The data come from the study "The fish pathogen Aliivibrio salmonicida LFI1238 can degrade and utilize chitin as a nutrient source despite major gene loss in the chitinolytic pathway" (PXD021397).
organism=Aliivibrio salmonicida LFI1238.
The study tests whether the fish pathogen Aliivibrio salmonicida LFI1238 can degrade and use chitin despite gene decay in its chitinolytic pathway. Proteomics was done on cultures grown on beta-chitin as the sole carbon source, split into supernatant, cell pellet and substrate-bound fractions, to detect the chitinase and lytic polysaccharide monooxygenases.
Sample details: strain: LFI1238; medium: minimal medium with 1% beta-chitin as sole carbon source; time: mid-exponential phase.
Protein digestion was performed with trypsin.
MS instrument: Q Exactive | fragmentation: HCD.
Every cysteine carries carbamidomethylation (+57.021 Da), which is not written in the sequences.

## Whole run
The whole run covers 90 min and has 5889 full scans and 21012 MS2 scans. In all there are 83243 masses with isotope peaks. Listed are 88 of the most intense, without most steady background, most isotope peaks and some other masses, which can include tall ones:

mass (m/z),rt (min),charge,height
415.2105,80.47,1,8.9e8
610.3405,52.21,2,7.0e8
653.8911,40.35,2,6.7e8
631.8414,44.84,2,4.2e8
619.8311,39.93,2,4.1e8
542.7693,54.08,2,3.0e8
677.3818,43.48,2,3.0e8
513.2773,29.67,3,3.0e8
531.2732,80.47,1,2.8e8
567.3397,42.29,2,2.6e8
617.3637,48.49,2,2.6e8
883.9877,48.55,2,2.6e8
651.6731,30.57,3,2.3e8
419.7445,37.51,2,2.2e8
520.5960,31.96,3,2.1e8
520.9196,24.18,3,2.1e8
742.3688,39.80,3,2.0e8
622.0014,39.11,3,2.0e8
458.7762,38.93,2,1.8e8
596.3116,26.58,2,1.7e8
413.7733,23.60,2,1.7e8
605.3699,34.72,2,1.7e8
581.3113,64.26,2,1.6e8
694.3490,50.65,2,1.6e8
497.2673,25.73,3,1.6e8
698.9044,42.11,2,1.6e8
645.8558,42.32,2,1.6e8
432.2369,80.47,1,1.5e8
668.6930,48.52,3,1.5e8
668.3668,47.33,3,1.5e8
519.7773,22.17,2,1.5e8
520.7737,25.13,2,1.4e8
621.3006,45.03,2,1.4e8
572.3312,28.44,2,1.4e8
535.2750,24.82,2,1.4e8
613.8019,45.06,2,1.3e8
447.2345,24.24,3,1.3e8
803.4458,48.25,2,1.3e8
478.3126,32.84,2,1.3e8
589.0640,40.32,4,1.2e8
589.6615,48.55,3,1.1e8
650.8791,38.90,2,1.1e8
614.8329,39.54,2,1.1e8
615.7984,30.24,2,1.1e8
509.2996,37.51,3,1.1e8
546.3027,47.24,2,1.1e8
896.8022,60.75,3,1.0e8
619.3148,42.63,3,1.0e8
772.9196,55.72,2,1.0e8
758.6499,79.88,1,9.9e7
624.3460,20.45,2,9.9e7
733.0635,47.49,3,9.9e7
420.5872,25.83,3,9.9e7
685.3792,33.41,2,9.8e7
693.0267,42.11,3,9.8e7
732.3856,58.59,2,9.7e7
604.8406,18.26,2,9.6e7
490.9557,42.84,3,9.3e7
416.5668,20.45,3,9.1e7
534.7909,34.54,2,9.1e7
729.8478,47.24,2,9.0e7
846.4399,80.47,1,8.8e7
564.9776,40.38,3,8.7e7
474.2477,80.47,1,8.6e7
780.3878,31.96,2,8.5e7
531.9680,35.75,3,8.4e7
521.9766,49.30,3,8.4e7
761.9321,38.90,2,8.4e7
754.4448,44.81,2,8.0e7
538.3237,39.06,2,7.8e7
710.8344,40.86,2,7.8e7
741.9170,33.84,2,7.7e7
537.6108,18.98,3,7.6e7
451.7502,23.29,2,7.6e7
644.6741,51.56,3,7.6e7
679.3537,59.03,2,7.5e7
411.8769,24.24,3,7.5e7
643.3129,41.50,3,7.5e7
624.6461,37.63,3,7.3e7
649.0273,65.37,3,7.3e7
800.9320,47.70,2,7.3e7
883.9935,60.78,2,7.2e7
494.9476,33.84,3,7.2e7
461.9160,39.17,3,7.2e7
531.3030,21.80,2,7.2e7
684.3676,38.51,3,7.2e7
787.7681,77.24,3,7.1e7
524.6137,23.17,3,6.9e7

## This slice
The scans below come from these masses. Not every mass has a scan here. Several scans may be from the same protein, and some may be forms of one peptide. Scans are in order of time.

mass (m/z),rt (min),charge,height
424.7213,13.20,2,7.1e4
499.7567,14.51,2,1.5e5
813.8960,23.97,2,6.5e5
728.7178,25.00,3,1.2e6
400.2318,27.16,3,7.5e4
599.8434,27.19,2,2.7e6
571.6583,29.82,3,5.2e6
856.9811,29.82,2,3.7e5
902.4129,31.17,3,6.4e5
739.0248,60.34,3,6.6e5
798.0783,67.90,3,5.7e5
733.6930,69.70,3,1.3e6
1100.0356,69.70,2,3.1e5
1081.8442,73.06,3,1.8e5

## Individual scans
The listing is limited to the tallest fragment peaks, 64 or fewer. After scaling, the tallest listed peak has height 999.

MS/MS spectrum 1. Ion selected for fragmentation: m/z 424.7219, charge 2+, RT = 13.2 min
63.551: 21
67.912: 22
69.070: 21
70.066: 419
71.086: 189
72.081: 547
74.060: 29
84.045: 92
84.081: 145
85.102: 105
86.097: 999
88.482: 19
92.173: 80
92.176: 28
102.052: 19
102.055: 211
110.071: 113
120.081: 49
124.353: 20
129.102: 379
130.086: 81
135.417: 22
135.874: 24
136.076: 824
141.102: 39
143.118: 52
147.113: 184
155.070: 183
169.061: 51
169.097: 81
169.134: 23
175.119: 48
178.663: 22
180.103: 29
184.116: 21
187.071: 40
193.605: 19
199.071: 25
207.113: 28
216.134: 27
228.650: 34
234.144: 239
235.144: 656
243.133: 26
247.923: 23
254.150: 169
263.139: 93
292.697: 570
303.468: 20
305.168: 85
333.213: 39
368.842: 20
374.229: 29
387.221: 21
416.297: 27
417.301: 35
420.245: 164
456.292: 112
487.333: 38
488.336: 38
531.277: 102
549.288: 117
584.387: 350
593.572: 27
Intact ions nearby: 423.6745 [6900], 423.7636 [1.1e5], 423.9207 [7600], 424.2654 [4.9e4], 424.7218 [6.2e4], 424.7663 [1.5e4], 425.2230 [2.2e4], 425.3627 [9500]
Fragment ions: V immonium 72.081, E-H2O immonium 84.045, K-NH3 immonium 84.081, L/I immonium 86.097, a1+ 102.055, y1-H2O+ 129.102, y1-NH3+ 130.086, y1+ 147.113, b2-H2O+ 169.061, b2+ 187.071, y2-H2O+ 216.134, y2+ 234.144, y3+ 333.213, y4+ 420.245, y5-H2O+ 531.277, y5+ 549.288
Sequence: EGIESVSK (99%)
From: Toluene tolerance protein Ttg2 (VSAL_I0508, B6EMB2)

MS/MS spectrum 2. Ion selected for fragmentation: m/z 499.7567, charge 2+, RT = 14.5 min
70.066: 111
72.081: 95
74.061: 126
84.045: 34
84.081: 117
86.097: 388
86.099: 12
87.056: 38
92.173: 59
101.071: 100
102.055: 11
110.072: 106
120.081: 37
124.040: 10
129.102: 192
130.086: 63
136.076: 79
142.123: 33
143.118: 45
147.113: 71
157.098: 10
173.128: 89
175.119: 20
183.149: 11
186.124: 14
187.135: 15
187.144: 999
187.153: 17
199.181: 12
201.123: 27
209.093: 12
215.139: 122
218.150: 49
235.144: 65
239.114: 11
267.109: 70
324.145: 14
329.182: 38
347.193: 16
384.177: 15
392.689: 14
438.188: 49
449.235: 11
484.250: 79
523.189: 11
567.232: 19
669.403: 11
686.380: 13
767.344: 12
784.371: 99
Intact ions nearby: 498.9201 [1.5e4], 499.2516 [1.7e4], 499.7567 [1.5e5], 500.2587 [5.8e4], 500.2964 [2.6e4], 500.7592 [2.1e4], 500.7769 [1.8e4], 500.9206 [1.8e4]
Fragment ions: a1+ 74.061, E-H2O immonium 84.045, K-NH3 immonium 84.081, L/I immonium 86.097, N immonium 87.056, E immonium 102.055, H immonium 110.072, y1-H2O+ 129.102, y1-NH3+ 130.086, y1+ 147.113, a2+ 187.144, y2-NH3+ 201.123, b2+ 215.139, y2+ 218.150, internal HE-CO 239.114, internal HE 267.109, internal WH 324.145, b3+ 329.182, y3+ 347.193, y6-NH3++ 384.177, y6++ 392.689, internal NWH 438.188, y7++ 449.235, y4+ 484.250, internal NWHE 567.232, y6-NH3+ 767.344, y6+ 784.371
Sequence: TINWHEAK (99%)
From: Lipoprotein (VSAL_p840_39, B6ET10)

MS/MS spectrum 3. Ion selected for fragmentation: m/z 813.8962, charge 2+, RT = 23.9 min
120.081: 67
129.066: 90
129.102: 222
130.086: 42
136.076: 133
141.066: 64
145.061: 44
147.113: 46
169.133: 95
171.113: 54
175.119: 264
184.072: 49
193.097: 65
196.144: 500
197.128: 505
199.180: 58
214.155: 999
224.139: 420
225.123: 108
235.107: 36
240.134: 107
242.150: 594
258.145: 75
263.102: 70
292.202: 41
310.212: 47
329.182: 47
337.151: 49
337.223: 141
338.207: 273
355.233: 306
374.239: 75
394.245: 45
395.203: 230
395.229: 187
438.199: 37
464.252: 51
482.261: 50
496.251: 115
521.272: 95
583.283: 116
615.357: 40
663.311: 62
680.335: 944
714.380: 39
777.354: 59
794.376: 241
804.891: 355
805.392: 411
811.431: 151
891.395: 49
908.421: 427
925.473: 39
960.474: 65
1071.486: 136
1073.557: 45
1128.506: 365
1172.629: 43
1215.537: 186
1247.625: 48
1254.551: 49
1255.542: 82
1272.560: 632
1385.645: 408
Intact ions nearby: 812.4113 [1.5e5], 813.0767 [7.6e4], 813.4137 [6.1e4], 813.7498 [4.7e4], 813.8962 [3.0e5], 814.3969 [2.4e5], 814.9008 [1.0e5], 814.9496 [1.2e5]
Fragment ions: Y immonium 136.076, internal GS 145.061, internal LG 171.113, y1+ 175.119, a2+ 214.155, b2-H2O+ 224.139, b2-NH3+ 225.123, internal LGS-H2O 240.134, b2+ 242.150, internal LGS 258.145, b3-H2O+ 337.223, b3-NH3+ 338.207, b3+ 355.233, b4-H2O+ 394.245, y3+ 395.203, b4-NH3+ 395.229, b5-NH3+ 482.261, y4+ 496.251, y5+ 583.283, y6-NH3+ 663.311, y6+ 680.335, y7-NH3+ 777.354, y7+ 794.376, prec-H2O++ 804.891, prec-H2O++ 13C 805.392, y8-NH3+ 891.395, y8+ 908.421, y9+ 1071.486, y10+ 1128.506, y11+ 1215.537, y12-H2O+ 1254.551, y12-NH3+ 1255.542, y12+ 1272.560, y13+ 1385.645
Sequence: QLLGSGYNNPSTGYR (99%)
From: Lipoprotein (VSAL_p840_39, B6ET10)

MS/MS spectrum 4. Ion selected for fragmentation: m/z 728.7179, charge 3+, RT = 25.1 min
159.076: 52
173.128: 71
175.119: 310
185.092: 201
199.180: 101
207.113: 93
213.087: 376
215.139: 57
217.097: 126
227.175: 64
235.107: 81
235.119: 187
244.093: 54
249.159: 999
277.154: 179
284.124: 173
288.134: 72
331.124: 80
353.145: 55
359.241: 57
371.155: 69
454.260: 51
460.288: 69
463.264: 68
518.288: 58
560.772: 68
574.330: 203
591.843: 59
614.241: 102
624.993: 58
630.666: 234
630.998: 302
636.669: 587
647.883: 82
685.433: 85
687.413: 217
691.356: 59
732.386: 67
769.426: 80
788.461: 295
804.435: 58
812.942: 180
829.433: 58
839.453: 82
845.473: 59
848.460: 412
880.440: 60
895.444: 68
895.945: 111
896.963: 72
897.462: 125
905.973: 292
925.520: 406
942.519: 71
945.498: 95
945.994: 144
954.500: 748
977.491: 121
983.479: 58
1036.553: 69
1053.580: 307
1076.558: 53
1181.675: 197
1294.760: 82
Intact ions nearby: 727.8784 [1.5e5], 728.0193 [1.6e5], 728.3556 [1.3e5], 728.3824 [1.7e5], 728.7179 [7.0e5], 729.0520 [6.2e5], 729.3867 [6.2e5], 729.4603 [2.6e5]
Fragment ions: internal AS 159.076, y1+ 175.119, internal PD-CO 185.092, internal PD 213.087, internal TL 215.139, internal NE 244.093, a2+ 249.159, b2+ 277.154, internal PDA 284.124, internal SNE 331.124, y3+ 359.241, internal PDAS 371.155, y8-H2O++ 454.260, y4+ 460.288, y8++ 463.264, y9-H2O++ 518.288, y5+ 574.330, internal PDASNE 614.241, y17+++ 636.669, y11++ 647.883, y6+ 687.413, y13++ 769.426, y7+ 788.461, y14-NH3++ 804.435, y14++ 812.942, y15-H2O++ 839.453, y15++ 848.460, y16-H2O++ 896.963, y16-NH3++ 897.462, y16++ 905.973, y8+ 925.520, y17-H2O++ 945.498, y17-NH3++ 945.994, y17++ 954.500, y9-NH3+ 1036.553, y9+ 1053.580, y10+ 1181.675, y11+ 1294.760
Sequence: LYPDASNELKQHTLNTAIR (99%)
From: Lipoprotein (VSAL_p840_39, B6ET10)

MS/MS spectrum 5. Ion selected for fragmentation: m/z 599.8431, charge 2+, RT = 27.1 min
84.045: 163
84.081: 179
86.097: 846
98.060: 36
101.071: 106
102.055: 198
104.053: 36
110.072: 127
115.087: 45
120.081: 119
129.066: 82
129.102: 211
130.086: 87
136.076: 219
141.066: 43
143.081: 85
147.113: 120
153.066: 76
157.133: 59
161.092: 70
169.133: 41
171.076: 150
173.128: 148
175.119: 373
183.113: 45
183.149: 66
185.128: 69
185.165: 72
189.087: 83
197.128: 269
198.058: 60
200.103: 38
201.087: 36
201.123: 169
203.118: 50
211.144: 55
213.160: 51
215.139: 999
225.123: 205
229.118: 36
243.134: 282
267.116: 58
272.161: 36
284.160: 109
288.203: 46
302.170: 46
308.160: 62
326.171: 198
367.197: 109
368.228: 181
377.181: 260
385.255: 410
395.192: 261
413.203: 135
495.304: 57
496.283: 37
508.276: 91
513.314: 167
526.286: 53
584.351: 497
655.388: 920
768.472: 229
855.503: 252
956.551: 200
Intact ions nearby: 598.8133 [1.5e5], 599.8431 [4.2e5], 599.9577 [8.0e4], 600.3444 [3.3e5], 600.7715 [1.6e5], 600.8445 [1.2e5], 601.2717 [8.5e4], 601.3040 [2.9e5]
Fragment ions: E-H2O immonium 84.045, L/I immonium 86.097, Q immonium 101.071, a1+ 102.055, internal AA-CO 115.087, internal AA 143.081, internal LA-CO 157.133, internal TS-CO 161.092, internal TS-H2O 171.076, internal SL-CO 173.128, y1+ 175.119, internal SL-H2O 183.113, internal PI-CO 183.149, internal LA 185.128, internal TS 189.087, internal AQ 200.103, internal SL 201.123, internal PI 211.144, a2+ 215.139, b2-H2O+ 225.123, b2+ 243.134, internal SLA 272.161, internal LTS-H2O 284.160, y2+ 288.203, internal LTS 302.170, b3-H2O+ 326.171, y3-NH3+ 368.228, y3+ 385.255, b4-H2O+ 413.203, y4-H2O+ 495.304, y4-NH3+ 496.283, y4+ 513.314, b5-H2O+ 526.286, y5+ 584.351, y6+ 655.388, y7+ 768.472, y8+ 855.503, y9+ 956.551
Sequence: ELTSLAAQPIR (99%)
From: Toluene tolerance protein Ttg2 (VSAL_I0508, B6EMB2)

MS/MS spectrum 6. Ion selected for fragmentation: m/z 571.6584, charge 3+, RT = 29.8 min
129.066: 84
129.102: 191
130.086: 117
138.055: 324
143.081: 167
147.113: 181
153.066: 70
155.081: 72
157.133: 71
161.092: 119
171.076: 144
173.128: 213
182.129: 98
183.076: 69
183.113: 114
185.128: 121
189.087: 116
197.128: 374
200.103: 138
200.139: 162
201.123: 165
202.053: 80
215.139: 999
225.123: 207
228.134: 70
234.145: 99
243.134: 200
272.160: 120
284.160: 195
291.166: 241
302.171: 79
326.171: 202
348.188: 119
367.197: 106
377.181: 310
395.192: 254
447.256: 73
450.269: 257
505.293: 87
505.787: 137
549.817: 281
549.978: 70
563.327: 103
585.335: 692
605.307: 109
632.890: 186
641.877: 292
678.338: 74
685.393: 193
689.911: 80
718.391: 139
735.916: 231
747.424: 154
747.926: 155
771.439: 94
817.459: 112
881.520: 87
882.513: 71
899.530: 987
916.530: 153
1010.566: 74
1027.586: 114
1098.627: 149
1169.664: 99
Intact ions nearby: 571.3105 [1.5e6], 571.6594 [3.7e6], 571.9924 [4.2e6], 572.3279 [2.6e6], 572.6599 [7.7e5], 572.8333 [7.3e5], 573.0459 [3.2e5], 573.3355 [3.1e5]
Relative to scan 5, this peptide measures about 514.28 Da heavier. Recurring here: that scan's b2+. Moved by the same mass: scan 5's y3+ to 899.530 (y8+ here), y4+ to 1027.586 (y9+ here), y5+ to 1098.627 (y10+ here), y6+ to 1169.664 (y11+ here).
Fragment ions: y1-H2O+ 129.102, y1-NH3+ 130.086, internal AA 143.081, y1+ 147.113, internal LA-CO 157.133, internal TS-CO 161.092, internal TS-H2O 171.076, internal SL-CO 173.128, internal SL-H2O 183.113, internal LA 185.128, internal TS 189.087, internal AQ 200.103, internal SL 201.123, a2+ 215.139, b2-H2O+ 225.123, y2+ 234.145, b2+ 243.134, internal SLA 272.160, internal LTS-H2O 284.160, y3+ 291.166, internal LTS 302.171, b3-H2O+ 326.171, y8++ 450.269, y9-H2O++ 505.293, y9-NH3++ 505.787, y10++ 549.817, y11++ 585.335, y12++ 641.877, y13++ 685.393, y14++ 735.916, y8-H2O+ 881.520, y8+ 899.530, y9-NH3+ 1010.566, y9+ 1027.586, y10+ 1098.627, y11+ 1169.664
Sequence: ELTSLAAQPIRLEGSK (99%)
From: Toluene tolerance protein Ttg2 (VSAL_I0508, B6EMB2)

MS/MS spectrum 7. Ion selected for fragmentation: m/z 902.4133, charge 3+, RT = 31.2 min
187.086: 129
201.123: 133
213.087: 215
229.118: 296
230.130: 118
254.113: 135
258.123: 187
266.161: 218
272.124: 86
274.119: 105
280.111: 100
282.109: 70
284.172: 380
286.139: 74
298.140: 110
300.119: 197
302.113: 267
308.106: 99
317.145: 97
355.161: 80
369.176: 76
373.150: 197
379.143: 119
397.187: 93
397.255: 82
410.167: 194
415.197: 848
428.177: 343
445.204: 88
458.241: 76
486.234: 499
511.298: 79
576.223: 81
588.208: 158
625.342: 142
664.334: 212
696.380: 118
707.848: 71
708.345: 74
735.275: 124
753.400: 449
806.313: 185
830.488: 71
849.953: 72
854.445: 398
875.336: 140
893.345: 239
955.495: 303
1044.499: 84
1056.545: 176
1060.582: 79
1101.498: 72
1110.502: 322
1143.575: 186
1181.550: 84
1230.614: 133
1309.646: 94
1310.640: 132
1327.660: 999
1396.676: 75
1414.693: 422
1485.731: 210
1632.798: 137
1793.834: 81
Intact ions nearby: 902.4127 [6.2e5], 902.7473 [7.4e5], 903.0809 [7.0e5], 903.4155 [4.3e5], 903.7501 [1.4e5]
Fragment ions: a2+ 201.123, internal PD 213.087, b2+ 229.118, internal WA-CO 230.130, internal SPS-H2O 254.113, internal WA 258.123, y2-H2O+ 266.161, internal SPS 272.124, internal DW-CO 274.119, internal CF-CO 280.111, internal PDS-H2O 282.109, y2+ 284.172, internal PDS 300.119, internal DW 302.113, internal CF 308.106, internal DWA 373.150, internal CFA 379.143, b3-H2O+ 397.187, y3+ 397.255, b3+ 415.197, internal PDSQ 428.177, a4+ 458.241, b4+ 486.234, y4+ 511.298, internal PDSQC 588.208, y5+ 625.342, y13++ 664.334, y6+ 696.380, y14++ 707.848, y14++ 13C 708.345, internal PDSQCF 735.275, y7+ 753.400, y8+ 854.445, y9+ 955.495, y10+ 1056.545, y21-H2O++ 1101.498, y21++ 1110.502, y11+ 1143.575, y12+ 1230.614, y13-H2O+ 1309.646, y13-NH3+ 1310.640, y13+ 1327.660, y14-H2O+ 1396.676, y14+ 1414.693, y15+ 1485.731, y16+ 1632.798
Sequence: IDWAPDSQCFASPSSTTTGANNIHK (99%)
From: Lipoprotein (VSAL_p840_39, B6ET10)

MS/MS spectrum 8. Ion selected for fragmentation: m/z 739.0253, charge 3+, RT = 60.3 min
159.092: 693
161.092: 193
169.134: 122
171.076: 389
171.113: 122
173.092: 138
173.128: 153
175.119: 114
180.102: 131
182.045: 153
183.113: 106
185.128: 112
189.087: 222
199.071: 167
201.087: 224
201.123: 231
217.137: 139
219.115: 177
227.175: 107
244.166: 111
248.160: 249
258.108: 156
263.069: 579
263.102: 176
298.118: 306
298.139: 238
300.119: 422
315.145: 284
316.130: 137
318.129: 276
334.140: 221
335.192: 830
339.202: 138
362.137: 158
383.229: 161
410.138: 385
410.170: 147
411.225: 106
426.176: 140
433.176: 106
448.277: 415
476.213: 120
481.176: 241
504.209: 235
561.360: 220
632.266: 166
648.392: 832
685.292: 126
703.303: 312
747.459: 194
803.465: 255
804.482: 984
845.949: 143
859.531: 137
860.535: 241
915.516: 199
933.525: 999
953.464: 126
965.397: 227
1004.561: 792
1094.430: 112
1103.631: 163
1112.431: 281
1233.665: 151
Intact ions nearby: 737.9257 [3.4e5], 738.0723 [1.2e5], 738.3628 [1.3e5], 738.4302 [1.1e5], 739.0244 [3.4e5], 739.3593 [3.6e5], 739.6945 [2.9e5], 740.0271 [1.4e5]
Fragment ions: a2+ 161.092, b2-H2O+ 171.076, internal VA 171.113, internal AE-CO 173.092, internal SL-CO 173.128, internal SL-H2O 183.113, b2+ 189.087, internal AE 201.087, internal SL 201.123, internal LL 227.175, y2+ 248.160, internal AEG 258.108, internal DM(ox) 263.069, internal FD 263.102, internal EW-H2O 298.118, b3-H2O+ 300.119, internal WQ 315.145, internal EW 316.130, b3+ 318.129, internal AFD 334.140, y3+ 335.192, internal DM(ox)V 362.137, internal FDM(ox) 410.138, internal DM(ox)VA 433.176, y4+ 448.277, a4+ 476.213, internal AFDM(ox) 481.176, b4+ 504.209, y5+ 561.360, b5+ 632.266, y6+ 648.392, b6-H2O+ 685.292, b6+ 703.303, y7+ 747.459, y8+ 804.482, y9-H2O+ 915.516, y9+ 933.525, b8+ 965.397, y10+ 1004.561, b9-H2O+ 1094.430, y11+ 1103.631, b9+ 1112.431
Sequence: TSEWQAFDM(ox)VAEGVSLLSTK (99%)
From: Toluene tolerance protein Ttg2 (VSAL_I0508, B6EMB2)

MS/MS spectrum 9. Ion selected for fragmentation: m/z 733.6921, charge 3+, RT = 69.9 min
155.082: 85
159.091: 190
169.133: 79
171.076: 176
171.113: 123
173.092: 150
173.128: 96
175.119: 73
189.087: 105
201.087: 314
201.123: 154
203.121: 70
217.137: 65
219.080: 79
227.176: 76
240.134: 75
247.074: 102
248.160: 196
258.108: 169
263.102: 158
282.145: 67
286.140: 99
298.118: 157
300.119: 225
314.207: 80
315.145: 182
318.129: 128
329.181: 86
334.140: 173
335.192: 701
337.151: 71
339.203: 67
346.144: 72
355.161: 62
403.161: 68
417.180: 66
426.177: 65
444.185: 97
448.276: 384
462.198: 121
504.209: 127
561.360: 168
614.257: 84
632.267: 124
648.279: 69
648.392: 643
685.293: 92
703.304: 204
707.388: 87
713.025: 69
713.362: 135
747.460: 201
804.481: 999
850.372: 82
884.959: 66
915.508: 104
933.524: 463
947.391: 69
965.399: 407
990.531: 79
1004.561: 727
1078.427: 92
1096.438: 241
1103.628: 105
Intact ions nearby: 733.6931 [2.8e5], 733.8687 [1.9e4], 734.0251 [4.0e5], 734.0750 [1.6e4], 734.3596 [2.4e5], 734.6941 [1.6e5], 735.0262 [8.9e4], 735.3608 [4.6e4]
Relative to scan 8, this peptide measures about 16.00 Da lighter. Recurring here: that scan's y4+, y5+, y6+, y7+, y8+, y9+, y10+ and y11+. Shifted by that mass: that scan's b9+ to 1096.438.
Fragment ions: b2-H2O+ 171.076, internal VA 171.113, internal AE-CO 173.092, internal SL-CO 173.128, b2+ 189.087, internal AE 201.087, internal SL 201.123, internal DM-CO 219.080, internal LL 227.176, internal DM 247.074, y2+ 248.160, internal AEG 258.108, internal FD 263.102, internal EGV 286.140, b3-H2O+ 300.119, internal SLL 314.207, internal WQ 315.145, b3+ 318.129, internal AFD 334.140, y3+ 335.192, internal DMV 346.144, internal SEW 403.161, internal DMVA 417.180, internal EWQ-H2O 426.177, internal EWQ 444.185, y4+ 448.276, internal QAFD 462.198, b4+ 504.209, y5+ 561.360, b5-H2O+ 614.257, b5+ 632.267, y6+ 648.392, b6-H2O+ 685.293, b6+ 703.304, y7+ 747.460, y8+ 804.481, b7+ 850.372, y9-H2O+ 915.508, y9+ 933.524, b8-H2O+ 947.391, b8+ 965.399, y10+ 1004.561, b9-H2O+ 1078.427, b9+ 1096.438, y11+ 1103.628
Sequence: TSEWQAFDMVAEGVSLLSTK (99%)
From: Toluene tolerance protein Ttg2 (VSAL_I0508, B6EMB2)

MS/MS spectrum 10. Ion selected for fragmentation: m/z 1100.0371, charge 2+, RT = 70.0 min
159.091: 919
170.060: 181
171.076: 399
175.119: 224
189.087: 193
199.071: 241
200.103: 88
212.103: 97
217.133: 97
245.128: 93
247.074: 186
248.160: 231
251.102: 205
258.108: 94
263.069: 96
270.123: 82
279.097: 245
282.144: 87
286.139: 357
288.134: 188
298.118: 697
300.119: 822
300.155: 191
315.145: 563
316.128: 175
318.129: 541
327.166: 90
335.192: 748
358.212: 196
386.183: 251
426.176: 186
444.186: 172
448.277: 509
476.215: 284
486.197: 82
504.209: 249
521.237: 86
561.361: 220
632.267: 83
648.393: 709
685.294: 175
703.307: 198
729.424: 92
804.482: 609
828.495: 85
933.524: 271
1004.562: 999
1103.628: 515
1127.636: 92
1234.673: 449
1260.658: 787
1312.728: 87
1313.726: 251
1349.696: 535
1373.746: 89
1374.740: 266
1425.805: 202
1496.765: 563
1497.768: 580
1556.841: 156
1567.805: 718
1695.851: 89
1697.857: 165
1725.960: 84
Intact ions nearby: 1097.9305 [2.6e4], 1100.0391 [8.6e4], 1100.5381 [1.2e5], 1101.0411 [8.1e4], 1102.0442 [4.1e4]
The same neutral mass as scan 9, in a different charge state and at about the same time. Shared peaks include that scan's y3+, y4+, y5+, y6+, y8+, y9+, y10+ and y11+.
Fragment ions: W immonium 159.091, b2-H2O+ 171.076, b2+ 189.087, internal QA 200.103, internal DM 247.074, y2+ 248.160, internal AEG 258.108, internal VAE-H2O 282.144, internal EGV 286.139, internal EW-CO 288.134, internal EW-H2O 298.118, b3-H2O+ 300.119, internal VAE 300.155, internal WQ 315.145, internal EW 316.128, b3+ 318.129, y3+ 335.192, internal WQA 386.183, internal EWQ-H2O 426.176, internal EWQ 444.186, y4+ 448.277, a4+ 476.215, b4-H2O+ 486.197, b4+ 504.209, y5+ 561.361, b5+ 632.267, y6+ 648.393, b6-H2O+ 685.294, b6+ 703.307, y8+ 804.482, y9+ 933.524, y10+ 1004.562, y11+ 1103.628, y12+ 1234.673, y13+ 1349.696, y14+ 1496.765, y14+ 13C 1497.768, y15+ 1567.805, y16+ 1695.851
Sequence: TSEWQAFDMVAEGVSLLSTK (99%)
From: Toluene tolerance protein Ttg2 (VSAL_I0508, B6EMB2)

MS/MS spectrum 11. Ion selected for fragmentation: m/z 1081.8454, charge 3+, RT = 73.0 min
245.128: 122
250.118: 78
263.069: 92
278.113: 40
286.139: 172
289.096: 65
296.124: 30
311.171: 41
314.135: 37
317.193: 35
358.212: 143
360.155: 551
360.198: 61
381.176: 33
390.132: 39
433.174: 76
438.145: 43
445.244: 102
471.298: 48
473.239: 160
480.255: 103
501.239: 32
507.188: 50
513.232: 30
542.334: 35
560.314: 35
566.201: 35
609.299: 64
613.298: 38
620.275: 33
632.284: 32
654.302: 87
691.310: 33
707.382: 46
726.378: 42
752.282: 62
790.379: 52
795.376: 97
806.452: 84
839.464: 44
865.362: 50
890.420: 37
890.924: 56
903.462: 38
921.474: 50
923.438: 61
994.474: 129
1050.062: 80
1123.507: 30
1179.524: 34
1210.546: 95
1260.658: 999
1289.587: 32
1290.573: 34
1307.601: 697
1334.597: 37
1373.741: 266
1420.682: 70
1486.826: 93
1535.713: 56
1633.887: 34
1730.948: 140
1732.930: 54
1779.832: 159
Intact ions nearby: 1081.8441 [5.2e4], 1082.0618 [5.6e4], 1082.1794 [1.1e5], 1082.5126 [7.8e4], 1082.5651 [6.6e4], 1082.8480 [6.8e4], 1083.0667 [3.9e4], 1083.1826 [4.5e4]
Fragment ions: a2+ 250.118, b2+ 278.113, internal PSE-H2O 296.124, internal PSE 314.135, y3+ 317.193, internal LPF 358.212, internal PFD 360.155, b3+ 438.145, internal LPFD 473.239, y4+ 480.255, internal PSEAQ 513.232, b4+ 566.201, y5+ 609.299, y11++ 654.302, b5+ 752.282, y6+ 795.376, b6+ 865.362, y15++ 890.420, y15++ 13C 890.924, y7+ 923.438, y8+ 994.474, y9+ 1123.507, b9+ 1179.524, y10+ 1210.546, y11-H2O+ 1289.587, y11-NH3+ 1290.573, y11+ 1307.601, y12+ 1420.682, y13+ 1535.713, y15+ 1779.832
Sequence: NYCQWLSNLTALPFDLPSEAQWEYAAR (99%)
From: Lipoprotein (VSAL_p840_39, B6ET10)
Looks chimeric with: AVDM(ox)PFLLPIEDVFSIQGR, charge 2, m/z 1082.06; its peaks: b3+ 286.139, y3+ 360.198, b4+ 433.174, y5+ 560.314, y6+ 707.382, b7+ 790.379, y7+ 806.452, b8+ 903.462, y8+ 921.474, y11+ 1260.658, y12+ 1373.741, y13+ 1486.826, y14+ 1633.887, y15+ 1730.948

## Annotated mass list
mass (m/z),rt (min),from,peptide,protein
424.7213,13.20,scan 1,EGIESVSK,Toluene tolerance protein Ttg2 (B6EMB2)
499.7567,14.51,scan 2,TINWHEAK,Lipoprotein (B6ET10)
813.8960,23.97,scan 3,QLLGSGYNNPSTGYR,Lipoprotein (B6ET10)
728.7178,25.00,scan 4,LYPDASNELKQHTLNTAIR,Lipoprotein (B6ET10)
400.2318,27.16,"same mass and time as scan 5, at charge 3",ELTSLAAQPIR,Toluene tolerance protein Ttg2 (B6EMB2)
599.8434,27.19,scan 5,ELTSLAAQPIR,Toluene tolerance protein Ttg2 (B6EMB2)
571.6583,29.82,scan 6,ELTSLAAQPIRLEGSK,Toluene tolerance protein Ttg2 (B6EMB2)
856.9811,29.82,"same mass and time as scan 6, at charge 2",ELTSLAAQPIRLEGSK,Toluene tolerance protein Ttg2 (B6EMB2)
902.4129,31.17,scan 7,IDWAPDSQCFASPSSTTTGANNIHK,Lipoprotein (B6ET10)
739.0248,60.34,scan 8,TSEWQAFDM(ox)VAEGVSLLSTK,Toluene tolerance protein Ttg2 (B6EMB2)
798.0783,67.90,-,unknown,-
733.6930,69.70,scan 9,TSEWQAFDMVAEGVSLLSTK,Toluene tolerance protein Ttg2 (B6EMB2)
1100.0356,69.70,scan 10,TSEWQAFDMVAEGVSLLSTK,Toluene tolerance protein Ttg2 (B6EMB2)
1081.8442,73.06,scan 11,NYCQWLSNLTALPFDLPSEAQWEYAAR,Lipoprotein (B6ET10)

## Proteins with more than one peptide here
- Scans 1, 5, 6, 8, 9 and 10: 4 peptides of Toluene tolerance protein Ttg2 (VSAL_I0508, B6EMB2). These scans cover residues 160-179 and 190-213 of its 213 residues.
- Scans 2, 3, 4, 7 and 11: 5 peptides of Lipoprotein (VSAL_p840_39, B6ET10). These scans cover residues 47-65, 97-121, 182-216 and 232-246 of its 355 residues.